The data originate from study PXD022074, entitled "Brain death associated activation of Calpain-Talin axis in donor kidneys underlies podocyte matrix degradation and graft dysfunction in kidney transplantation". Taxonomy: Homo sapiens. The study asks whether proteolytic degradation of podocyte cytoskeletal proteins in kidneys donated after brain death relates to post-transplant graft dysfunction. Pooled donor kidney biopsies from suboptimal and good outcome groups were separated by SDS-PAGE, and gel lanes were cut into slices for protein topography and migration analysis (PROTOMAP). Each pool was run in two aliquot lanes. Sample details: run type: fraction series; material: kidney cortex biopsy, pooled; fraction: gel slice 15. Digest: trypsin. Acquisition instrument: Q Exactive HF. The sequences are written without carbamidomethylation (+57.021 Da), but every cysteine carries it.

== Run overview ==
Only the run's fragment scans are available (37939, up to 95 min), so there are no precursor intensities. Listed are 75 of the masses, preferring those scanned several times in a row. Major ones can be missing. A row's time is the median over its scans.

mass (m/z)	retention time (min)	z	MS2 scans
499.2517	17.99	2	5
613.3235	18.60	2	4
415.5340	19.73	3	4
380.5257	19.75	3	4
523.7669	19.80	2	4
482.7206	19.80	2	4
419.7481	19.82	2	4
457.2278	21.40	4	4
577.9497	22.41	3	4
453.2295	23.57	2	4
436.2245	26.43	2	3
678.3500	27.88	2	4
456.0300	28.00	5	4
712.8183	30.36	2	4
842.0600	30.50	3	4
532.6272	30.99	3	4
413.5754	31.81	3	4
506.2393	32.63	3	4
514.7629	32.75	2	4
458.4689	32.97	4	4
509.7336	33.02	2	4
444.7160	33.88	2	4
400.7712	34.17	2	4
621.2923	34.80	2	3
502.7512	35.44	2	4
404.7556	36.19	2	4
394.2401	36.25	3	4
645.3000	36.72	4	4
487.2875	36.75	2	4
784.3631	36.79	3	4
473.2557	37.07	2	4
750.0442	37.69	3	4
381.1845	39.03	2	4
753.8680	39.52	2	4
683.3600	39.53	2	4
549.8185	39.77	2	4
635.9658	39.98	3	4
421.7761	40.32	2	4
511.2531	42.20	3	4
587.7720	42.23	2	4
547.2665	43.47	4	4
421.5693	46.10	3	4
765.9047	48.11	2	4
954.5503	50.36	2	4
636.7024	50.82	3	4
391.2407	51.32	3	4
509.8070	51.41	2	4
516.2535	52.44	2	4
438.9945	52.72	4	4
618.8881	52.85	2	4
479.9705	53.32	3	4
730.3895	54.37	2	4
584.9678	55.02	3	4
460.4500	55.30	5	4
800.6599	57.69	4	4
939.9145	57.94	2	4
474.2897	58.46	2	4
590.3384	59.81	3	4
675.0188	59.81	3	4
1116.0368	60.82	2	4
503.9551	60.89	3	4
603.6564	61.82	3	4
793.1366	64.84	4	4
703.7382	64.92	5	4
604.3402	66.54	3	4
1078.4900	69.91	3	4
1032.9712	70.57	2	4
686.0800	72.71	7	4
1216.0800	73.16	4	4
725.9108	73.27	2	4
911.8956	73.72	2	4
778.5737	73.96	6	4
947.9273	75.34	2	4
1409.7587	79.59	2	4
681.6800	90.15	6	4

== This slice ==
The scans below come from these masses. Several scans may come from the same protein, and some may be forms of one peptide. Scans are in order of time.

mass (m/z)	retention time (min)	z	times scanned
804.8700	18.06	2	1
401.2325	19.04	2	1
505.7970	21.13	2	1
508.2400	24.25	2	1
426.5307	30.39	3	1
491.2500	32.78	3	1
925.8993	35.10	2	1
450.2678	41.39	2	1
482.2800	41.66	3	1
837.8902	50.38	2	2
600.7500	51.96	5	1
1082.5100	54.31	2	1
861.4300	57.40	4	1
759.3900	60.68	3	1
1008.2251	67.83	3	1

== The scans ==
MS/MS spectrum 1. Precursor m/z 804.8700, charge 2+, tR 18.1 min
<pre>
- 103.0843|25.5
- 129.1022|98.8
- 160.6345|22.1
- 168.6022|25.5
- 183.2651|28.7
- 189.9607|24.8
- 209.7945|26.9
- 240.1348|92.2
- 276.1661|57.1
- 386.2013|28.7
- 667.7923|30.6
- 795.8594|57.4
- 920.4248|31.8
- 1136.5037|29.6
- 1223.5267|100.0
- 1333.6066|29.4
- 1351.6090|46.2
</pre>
Assignment: EKQSSEEEEKETR (very likely, 90%)
Source protein: Zinc transporter SLC39A7 (SLC39A7, Q92504)
Peak assignments: b2-H2O (240.1348) | y2 (276.1661) | b3 (386.2013) | y11-NH3^2 (667.7923) | parent-H2O^2 (795.8594) | y7 (920.4248) | y9 (1136.5037) | y10 (1223.5267) | y11 (1351.6090)

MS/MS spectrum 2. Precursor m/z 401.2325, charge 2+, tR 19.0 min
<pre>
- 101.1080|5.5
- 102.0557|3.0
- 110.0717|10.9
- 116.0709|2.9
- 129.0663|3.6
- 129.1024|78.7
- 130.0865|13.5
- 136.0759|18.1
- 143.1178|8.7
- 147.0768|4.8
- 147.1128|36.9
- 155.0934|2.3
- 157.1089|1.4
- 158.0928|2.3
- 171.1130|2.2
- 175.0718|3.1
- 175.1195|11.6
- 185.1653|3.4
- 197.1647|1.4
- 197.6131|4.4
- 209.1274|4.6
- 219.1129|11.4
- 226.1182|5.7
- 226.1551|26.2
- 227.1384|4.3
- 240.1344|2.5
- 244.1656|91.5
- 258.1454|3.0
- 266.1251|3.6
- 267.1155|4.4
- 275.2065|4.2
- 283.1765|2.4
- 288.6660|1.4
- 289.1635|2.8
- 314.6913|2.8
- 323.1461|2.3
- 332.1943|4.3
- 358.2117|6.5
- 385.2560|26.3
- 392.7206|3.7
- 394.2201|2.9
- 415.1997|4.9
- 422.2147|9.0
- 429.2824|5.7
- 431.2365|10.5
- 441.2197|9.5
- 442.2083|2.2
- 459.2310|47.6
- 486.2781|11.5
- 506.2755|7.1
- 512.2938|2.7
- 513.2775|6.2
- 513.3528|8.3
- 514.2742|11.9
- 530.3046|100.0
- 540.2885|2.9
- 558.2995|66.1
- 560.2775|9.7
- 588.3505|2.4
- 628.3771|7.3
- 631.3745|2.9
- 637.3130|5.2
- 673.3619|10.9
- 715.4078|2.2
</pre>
Assignment: RGGSTVPK (very likely, 90%)
Source protein: Zinc transporter SLC39A7 (SLC39A7, Q92504)
Peak assignments: imm(K) (101.1080) | y1-H2O (129.1024) | y1-NH3 (130.0865) | y1 (147.1128) | y2-H2O (226.1551) | y2-NH3 (227.1384) | y2 (244.1656) | parent-NH3^2 (392.7206) | a5 (431.2365) | b5-H2O (441.2197) | b5-NH3 (442.2083) | b5 (459.2310) | a6 (530.3046) | b6-H2O (540.2885) | b6 (558.2995)

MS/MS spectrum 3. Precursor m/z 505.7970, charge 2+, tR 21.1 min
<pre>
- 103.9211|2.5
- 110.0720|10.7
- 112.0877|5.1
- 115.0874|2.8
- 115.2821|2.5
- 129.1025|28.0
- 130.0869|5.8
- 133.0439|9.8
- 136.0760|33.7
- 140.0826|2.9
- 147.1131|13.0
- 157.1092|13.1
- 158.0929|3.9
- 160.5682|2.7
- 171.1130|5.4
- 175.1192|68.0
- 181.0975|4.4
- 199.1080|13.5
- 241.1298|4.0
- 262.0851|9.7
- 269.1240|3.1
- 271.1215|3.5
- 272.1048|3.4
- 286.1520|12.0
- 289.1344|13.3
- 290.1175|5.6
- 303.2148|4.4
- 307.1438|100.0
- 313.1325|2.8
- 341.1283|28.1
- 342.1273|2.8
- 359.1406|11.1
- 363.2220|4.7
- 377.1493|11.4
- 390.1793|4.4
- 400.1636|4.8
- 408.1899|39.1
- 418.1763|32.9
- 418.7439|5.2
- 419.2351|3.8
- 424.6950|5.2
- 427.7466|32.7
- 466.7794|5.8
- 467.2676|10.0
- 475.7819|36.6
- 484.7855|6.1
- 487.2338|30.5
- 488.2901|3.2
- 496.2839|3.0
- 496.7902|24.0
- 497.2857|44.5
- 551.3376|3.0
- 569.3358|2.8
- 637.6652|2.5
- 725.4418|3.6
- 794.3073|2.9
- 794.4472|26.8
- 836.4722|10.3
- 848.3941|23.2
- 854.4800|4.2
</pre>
Assignment: REPLPSRR (very likely, 90%)
Source protein: RNA-binding motif protein, X chromosome (RBMX, P38159) (or a close relative)
Peak assignments: imm(R-NH3) (112.0877) | y1-H2O (157.1092) | y1-NH3 (158.0929) | y1 (175.1192) | b2-NH3 (269.1240) | b2 (286.1520) | y6^2 (363.2220) | b7^2 (418.7439) | y7-NH3^2 (419.2351) | y7^2 (427.7466) | b4 (496.2839) | parent-H2O^2 (496.7902) | parent-NH3^2 (497.2857) | y6 (725.4418) | b7 (836.4722) | y7 (854.4800)

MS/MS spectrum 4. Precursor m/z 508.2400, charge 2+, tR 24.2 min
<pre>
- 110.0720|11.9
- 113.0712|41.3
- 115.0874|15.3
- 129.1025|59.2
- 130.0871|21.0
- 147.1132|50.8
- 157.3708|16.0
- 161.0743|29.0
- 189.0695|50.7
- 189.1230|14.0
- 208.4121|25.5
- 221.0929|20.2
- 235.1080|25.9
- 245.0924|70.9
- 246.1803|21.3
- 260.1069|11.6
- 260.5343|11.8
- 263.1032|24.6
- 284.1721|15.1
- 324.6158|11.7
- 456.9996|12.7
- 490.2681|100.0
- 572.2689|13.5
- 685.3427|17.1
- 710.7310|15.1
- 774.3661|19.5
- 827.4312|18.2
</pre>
Assignment: GMAALCQHK (very likely, 90%)
Source protein: Unconventional myosin-XVB (MYO15B, Q96JP2)
Peak assignments: imm(H) (110.0720) | y1-H2O (129.1025) | y1-NH3 (130.0871) | y1 (147.1132) | a2 (161.0743) | b2 (189.0695) | b3 (260.1069) | y2 (284.1721) | y5 (685.3427)

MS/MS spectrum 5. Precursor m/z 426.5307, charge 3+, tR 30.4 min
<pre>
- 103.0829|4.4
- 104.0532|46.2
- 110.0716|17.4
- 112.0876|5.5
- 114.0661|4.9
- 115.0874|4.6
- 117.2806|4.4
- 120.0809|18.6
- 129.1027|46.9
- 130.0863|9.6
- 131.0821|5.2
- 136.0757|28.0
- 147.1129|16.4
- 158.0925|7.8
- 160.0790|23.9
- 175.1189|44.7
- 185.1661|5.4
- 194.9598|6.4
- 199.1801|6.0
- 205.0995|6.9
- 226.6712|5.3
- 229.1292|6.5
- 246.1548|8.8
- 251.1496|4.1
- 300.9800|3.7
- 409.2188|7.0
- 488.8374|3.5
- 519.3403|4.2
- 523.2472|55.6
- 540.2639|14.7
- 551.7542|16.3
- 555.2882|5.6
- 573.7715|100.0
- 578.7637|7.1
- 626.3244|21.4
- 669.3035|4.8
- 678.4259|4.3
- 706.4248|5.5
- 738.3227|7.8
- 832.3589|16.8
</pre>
Assignment: MTGRYEMYAR (near certain, 99%)
Source protein: Beta-ureidopropionase (UPB1, Q9UBR1)
Peak assignments: imm(M) (104.0532) | imm(R-NH3) (112.0876) | imm(Y) (136.0757) | y1-NH3 (158.0925) | y1 (175.1189) | a2 (205.0995) | y2-NH3 (229.1292) | y2 (246.1548) | y3 (409.2188) | y8^2 (523.2472) | y4 (540.2639) | y9^2 (573.7715) | y5 (669.3035) | b6 (738.3227) | y6 (832.3589)

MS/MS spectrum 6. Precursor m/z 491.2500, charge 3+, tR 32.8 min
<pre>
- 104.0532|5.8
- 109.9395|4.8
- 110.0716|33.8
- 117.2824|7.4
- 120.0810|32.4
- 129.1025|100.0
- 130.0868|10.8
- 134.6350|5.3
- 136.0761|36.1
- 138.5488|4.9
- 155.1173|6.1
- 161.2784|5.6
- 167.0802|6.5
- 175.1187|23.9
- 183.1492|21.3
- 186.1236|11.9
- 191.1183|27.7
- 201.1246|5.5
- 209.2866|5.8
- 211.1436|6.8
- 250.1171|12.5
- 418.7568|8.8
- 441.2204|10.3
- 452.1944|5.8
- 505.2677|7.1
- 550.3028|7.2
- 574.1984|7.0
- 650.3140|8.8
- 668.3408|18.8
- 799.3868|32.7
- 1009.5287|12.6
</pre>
Assignment: GKNYPIMNLHER (very likely, 90%)
Source protein: Ethanolamine-phosphate cytidylyltransferase (PCYT2, Q99447)
Peak assignments: imm(M) (104.0532) | imm(H) (110.0716) | imm(Y) (136.0761) | y1 (175.1187) | b2 (186.1236) | y3 (441.2204) | y8^2 (505.2677) | y5 (668.3408) | y6 (799.3868) | y8 (1009.5287)

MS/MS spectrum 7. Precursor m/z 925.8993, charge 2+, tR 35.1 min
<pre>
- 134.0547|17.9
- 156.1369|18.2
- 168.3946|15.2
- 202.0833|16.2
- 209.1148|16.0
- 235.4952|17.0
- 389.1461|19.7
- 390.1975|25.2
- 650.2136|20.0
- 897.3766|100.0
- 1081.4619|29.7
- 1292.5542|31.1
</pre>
Assignment: EDLNSPNPSPGGCYDTK (toss-up, 60%)
Source protein: Phospholipase B-like 1 (PLBD1, Q6P4A8), if the peptide is right
Peak assignments: internal NS (202.0833) | y8 (897.3766) | y10 (1081.4619) | y12 (1292.5542)

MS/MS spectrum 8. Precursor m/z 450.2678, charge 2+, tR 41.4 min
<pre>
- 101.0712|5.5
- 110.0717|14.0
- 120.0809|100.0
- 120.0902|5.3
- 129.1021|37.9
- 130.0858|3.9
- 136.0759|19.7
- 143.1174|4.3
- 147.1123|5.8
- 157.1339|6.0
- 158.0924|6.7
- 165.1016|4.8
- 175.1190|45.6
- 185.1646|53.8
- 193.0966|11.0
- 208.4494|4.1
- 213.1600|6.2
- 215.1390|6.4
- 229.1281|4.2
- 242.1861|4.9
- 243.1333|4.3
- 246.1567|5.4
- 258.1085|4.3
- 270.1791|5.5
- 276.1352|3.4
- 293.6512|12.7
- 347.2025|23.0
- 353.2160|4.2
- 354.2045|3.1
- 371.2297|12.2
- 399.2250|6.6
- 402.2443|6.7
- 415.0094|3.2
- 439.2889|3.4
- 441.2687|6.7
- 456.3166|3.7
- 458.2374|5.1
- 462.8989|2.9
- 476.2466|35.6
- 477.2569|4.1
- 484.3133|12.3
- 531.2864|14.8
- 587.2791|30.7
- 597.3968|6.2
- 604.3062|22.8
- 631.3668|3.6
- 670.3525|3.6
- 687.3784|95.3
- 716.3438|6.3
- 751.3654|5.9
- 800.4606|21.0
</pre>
Assignment: VLGVENLR (near certain, 99%)
Source protein: Choline dehydrogenase, mitochondrial (CHDH, Q8NE62)
Peak assignments: y1-NH3 (158.0924) | y1 (175.1190) | a2 (185.1646) | b2 (213.1600) | a3 (242.1861) | b3 (270.1791) | internal LGVE (399.2250) | y3 (402.2443) | parent-H2O^2 (441.2687) | y4 (531.2864) | y6-NH3 (670.3525) | y6 (687.3784) | y7 (800.4606)

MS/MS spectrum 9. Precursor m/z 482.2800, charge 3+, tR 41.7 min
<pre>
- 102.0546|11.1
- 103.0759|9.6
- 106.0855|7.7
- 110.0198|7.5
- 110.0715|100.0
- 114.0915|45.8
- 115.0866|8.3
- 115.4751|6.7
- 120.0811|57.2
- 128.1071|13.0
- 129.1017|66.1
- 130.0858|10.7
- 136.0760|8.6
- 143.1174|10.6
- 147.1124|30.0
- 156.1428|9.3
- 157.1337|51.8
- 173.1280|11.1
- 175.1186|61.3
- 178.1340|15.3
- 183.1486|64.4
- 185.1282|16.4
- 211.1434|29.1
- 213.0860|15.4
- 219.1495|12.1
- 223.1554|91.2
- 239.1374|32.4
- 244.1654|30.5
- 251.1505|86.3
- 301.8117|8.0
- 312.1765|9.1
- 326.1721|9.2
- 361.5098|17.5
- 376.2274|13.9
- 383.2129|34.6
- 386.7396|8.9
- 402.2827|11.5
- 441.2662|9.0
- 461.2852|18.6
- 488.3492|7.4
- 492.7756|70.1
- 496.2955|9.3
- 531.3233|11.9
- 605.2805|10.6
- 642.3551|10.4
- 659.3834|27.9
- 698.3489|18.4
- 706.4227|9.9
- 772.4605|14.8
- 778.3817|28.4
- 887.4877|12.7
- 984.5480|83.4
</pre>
Assignment: HLPLPDLQEVKR (near certain, 99%)
Source protein: Beta-ureidopropionase (UPB1, Q9UBR1)
Peak assignments: imm(E) (102.0546) | imm(H) (110.0715) | y1 (175.1186) | internal LP-CO (183.1486) | internal LP (211.1434) | internal PD (213.0860) | a2 (223.1554) | b2 (251.1505) | internal LPD (326.1721) | y6^2 (386.7396) | y3 (402.2827) | b4 (461.2852) | y8^2 (492.7756) | y4 (531.3233) | y5-NH3 (642.3551) | y5 (659.3834) | y6 (772.4605) | y7 (887.4877) | y8 (984.5480)

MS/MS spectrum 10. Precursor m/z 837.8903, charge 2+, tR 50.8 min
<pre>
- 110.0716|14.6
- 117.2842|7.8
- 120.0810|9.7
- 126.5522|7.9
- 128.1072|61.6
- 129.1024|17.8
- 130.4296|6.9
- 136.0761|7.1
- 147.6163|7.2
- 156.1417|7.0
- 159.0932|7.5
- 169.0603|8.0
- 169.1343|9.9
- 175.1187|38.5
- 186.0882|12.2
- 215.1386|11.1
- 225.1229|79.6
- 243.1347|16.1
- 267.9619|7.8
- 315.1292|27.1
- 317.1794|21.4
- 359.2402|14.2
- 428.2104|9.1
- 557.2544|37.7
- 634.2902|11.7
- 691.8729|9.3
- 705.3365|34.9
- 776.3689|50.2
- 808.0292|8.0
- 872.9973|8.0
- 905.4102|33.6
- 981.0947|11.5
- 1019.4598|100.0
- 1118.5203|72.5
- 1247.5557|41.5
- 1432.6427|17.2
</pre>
Assignment: unassigned

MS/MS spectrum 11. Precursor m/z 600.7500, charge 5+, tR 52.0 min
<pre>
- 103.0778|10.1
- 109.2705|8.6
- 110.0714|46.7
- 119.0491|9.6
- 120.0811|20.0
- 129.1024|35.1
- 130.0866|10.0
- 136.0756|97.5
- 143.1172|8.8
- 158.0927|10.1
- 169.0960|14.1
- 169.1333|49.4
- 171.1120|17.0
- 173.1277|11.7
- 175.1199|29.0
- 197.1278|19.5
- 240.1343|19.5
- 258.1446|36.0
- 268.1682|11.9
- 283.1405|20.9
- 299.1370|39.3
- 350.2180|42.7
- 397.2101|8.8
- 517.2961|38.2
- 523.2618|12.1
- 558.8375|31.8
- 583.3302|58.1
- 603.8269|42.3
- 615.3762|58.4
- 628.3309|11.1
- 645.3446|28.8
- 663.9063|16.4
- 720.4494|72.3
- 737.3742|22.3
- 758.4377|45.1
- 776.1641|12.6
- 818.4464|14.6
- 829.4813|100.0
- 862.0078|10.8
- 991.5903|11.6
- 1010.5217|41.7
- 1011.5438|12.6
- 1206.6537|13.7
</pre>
Assignment: IVHVGLVQNRIPLPANAPVAEQVSALHR picked at isotope +1 (likely, 75%); else IVHVGLVQNRIPLPAN[Deamidated]APVAEQVSALHR (long shot, 15%)
Deamidation and a 13C precursor both add about 1 Da.
Source protein: Beta-ureidopropionase (UPB1, Q9UBR1)
Peak assignments (first sequence): imm(H) (110.0714) | internal GL-CO (143.1172) | y1-NH3 (158.0927) | internal PA (169.0960) | internal PV-CO (169.1333) | internal GL (171.1120) | y1 (175.1199) | internal PV (197.1278) | internal VSA-H2O (240.1343) | internal VSA (258.1446) | internal PAN (283.1405) | b3 (350.2180) | internal PVAE (397.2101) | b10^2 (558.8375) | y5 (583.3302) | y11^2 (603.8269) | b11^2 (615.3762) | b12^2 (663.9063) | b13^2 (720.4494) | b8-NH3 (829.4813) | y9 (1010.5217) | y11 (1206.6537)

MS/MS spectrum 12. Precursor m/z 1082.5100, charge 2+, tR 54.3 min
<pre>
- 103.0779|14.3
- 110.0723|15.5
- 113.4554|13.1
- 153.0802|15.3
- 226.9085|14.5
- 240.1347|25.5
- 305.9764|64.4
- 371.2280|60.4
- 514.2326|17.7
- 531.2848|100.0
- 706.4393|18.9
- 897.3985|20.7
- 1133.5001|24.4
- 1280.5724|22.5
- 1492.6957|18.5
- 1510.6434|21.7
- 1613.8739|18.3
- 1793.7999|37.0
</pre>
Assignment: EKLPWTEFAESAEDGPTTR (very likely, 90%)
Source protein: Beta-ureidopropionase (UPB1, Q9UBR1)
Peak assignments: b2-H2O (240.1347) | b3 (371.2280) | y5 (531.2848) | y16^2 (897.3985) | y11 (1133.5001) | y12 (1280.5724) | y14 (1510.6434) | y16 (1793.7999)

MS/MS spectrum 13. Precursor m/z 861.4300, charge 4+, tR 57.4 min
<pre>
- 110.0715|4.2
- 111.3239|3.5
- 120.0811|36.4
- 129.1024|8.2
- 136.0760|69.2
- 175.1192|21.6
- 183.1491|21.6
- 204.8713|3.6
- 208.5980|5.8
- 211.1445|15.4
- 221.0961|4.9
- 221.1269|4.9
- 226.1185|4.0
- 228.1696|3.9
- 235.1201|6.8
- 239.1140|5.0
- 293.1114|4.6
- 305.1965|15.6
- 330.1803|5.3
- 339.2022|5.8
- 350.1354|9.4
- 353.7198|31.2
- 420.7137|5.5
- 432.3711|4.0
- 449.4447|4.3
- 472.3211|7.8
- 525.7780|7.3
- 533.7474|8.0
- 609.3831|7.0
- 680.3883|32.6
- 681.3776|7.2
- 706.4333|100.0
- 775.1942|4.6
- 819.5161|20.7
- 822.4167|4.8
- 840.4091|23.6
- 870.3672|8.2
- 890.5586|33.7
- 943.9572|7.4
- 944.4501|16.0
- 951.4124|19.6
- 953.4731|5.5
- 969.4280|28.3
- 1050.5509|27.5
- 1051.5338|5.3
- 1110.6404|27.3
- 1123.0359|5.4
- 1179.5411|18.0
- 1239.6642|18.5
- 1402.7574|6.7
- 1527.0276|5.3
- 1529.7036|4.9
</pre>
Assignment: EKPQIICYPGTGHYIEPPYFPLCPASLHR picked at isotope +2 (toss-up, 50%); else EKPQ[Deamidated]IICYPGTGHYIEPPYFPLCPASLHR picked at isotope +1 (long shot, 10%)
Deamidation and a 13C precursor both add about 1 Da.
Source protein: Peroxisomal succinyl-coenzyme A thioesterase (ACOT4, Q8N9L9), if the peptide is right
Peak assignments (first sequence): imm(H) (110.0715) | imm(F) (120.0811) | imm(Y) (136.0760) | y1 (175.1192) | internal PQI (339.2022) | y7^2 (420.7137) | y9^2 (525.7780) | y6 (680.3883) | y7-H2O (822.4167) | y7 (840.4091) | b16^2 (943.9572) | b24^3 (953.4731) | y9 (1050.5509)

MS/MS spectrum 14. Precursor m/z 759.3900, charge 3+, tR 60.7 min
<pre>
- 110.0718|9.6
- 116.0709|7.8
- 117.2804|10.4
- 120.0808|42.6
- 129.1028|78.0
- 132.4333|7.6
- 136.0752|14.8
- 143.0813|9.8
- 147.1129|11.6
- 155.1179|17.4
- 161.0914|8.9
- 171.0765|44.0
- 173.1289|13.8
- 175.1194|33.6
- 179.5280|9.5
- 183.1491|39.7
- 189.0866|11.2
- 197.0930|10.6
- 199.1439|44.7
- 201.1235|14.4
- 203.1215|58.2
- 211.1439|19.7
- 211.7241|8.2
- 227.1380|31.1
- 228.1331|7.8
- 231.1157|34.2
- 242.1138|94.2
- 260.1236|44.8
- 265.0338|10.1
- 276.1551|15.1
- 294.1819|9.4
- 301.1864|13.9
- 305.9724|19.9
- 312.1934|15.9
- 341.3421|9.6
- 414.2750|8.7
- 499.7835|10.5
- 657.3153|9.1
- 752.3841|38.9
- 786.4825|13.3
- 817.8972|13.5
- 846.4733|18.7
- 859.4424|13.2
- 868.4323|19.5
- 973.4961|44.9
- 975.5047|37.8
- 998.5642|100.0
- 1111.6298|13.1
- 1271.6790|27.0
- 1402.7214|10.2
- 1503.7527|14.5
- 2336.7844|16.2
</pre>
Assignment: STAAPLTMTMCLPDLKEIQR (near certain, 99%)
Source protein: GDP-fucose protein O-fucosyltransferase 1 (POFUT1, Q9H488)
Peak assignments: internal AA (143.0813) | a2 (161.0914) | b2-H2O (171.0765) | y1 (175.1194) | internal PL-CO (183.1491) | b2 (189.0866) | internal PL (211.1439) | b3-H2O (242.1138) | b3 (260.1236) | internal PLT-H2O (294.1819) | internal PLT (312.1934) | y8^2 (499.7835) | y12^2 (752.3841) | y6 (786.4825) | y13^2 (817.8972) | y14^2 (868.4323) | y16^2 (973.4961) | y8 (998.5642) | y9 (1111.6298) | y10 (1271.6790) | y11 (1402.7214) | y12 (1503.7527)

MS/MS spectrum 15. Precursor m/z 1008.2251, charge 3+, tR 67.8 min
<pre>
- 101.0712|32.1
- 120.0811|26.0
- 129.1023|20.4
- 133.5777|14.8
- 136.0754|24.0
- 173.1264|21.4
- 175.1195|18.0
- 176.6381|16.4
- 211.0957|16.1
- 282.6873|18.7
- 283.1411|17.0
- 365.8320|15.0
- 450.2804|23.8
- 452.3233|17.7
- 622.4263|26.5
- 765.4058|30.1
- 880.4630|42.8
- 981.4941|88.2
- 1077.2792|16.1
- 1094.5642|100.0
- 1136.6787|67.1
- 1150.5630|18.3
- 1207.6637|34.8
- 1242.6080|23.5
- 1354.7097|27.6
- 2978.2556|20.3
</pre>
Assignment: SLQSVGLKPIIPQGSYFLITDISDFKR (very likely, 90%)
Source protein: Kynurenine--oxoglutarate transaminase 1 (KYAT1, Q16773)
Peak assignments: imm(Q) (101.0712) | imm(F) (120.0811) | imm(Y) (136.0754) | a2 (173.1264) | y1 (175.1195) | internal PQG (283.1411) | y3 (450.2804) | internal LKPI (452.3233) | y7 (880.4630) | y8 (981.4941) | y9 (1094.5642) | y10 (1207.6637) | y11 (1354.7097)

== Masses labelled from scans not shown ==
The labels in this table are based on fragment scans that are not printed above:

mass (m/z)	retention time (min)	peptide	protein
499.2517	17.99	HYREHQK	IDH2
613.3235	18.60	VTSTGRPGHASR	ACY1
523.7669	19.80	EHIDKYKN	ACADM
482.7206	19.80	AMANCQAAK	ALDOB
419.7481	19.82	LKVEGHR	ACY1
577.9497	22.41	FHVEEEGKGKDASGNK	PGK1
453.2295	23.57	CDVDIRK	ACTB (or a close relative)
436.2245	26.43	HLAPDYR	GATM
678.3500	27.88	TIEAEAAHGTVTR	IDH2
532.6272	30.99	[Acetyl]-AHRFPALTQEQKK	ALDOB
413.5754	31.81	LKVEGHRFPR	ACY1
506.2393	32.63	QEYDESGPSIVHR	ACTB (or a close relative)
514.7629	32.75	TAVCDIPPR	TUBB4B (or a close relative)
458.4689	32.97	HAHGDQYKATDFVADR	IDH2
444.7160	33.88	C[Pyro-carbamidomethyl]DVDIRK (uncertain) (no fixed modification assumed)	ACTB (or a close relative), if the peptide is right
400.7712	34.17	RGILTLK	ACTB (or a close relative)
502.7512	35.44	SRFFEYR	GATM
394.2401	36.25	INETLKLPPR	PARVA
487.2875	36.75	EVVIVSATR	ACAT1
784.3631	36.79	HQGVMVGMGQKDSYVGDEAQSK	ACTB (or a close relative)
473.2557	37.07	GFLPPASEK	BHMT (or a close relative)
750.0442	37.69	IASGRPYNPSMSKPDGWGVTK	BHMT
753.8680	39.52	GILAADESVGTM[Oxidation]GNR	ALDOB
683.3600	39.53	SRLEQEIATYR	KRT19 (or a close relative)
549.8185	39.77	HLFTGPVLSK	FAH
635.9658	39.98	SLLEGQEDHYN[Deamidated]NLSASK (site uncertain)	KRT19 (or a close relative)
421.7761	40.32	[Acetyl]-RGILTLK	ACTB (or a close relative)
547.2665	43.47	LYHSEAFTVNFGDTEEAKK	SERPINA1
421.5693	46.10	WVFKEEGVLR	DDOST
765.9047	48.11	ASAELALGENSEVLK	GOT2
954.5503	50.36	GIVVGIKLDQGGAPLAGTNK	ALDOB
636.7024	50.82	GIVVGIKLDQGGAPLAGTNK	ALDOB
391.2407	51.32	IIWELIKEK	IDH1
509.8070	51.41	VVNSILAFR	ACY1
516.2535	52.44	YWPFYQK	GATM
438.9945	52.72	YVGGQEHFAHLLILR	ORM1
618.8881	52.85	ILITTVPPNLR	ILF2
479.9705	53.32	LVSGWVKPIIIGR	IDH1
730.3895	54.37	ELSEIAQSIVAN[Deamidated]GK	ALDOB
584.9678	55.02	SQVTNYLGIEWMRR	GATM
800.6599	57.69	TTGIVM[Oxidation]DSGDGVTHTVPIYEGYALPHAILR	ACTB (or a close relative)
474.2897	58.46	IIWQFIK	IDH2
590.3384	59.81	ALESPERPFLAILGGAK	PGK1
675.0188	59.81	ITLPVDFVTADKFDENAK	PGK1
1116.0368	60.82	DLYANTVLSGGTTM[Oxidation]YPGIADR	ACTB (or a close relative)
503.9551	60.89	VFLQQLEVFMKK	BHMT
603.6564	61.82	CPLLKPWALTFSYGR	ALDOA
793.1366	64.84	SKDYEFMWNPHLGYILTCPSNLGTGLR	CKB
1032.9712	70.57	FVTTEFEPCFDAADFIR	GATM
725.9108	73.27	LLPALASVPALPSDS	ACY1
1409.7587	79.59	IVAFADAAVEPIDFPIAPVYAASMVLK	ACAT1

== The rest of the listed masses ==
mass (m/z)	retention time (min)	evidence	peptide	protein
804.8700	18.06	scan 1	EKQSSEEEEKETR	SLC39A7
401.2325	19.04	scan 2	RGGSTVPK	SLC39A7
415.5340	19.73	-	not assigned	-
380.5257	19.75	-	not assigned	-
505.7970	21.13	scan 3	REPLPSRR	RBMX (or a close relative)
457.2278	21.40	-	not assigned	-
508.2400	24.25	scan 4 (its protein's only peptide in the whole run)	GMAALCQHK	MYO15B (rests on one peptide)
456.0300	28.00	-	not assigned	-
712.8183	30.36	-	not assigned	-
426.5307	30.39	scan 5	MTGRYEMYAR	UPB1
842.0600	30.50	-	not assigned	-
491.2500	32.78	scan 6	GKNYPIMNLHER	PCYT2
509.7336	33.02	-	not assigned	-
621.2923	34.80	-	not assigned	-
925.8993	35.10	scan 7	EDLNSPNPSPGGCYDTK (uncertain)	PLBD1, if the peptide is right
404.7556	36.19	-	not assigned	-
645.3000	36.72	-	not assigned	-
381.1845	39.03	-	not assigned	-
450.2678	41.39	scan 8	VLGVENLR	CHDH
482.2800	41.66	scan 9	HLPLPDLQEVKR	UPB1
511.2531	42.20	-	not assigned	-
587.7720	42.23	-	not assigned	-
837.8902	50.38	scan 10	not assigned	-
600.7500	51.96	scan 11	IVHVGLVQNRIPLPANAPVAEQVSALHR picked at isotope +1 (uncertain)	UPB1
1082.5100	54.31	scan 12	EKLPWTEFAESAEDGPTTR	UPB1
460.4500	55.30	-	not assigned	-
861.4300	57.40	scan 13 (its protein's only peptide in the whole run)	EKPQIICYPGTGHYIEPPYFPLCPASLHR picked at isotope +2 (only a guess)	ACOT4, if the peptide is right (rests on one peptide)
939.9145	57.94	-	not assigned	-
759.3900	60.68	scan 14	STAAPLTMTMCLPDLKEIQR	POFUT1
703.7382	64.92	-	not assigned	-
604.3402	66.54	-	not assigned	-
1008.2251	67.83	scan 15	SLQSVGLKPIIPQGSYFLITDISDFKR	KYAT1
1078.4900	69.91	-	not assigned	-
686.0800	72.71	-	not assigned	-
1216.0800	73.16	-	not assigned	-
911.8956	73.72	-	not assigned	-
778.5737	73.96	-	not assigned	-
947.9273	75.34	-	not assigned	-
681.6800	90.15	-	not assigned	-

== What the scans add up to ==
- Scans 1 and 2: 2 peptides of Zinc transporter SLC39A7 (SLC39A7, Q92504). These scans cover residues 272-284 and 290-297 of its 469 residues.
- Scans 5, 9, 11 and 12: 4 peptides of Beta-ureidopropionase (UPB1, Q9UBR1). These scans cover residues 16-27, 71-98, 131-149 and 358-367 of its 384 residues.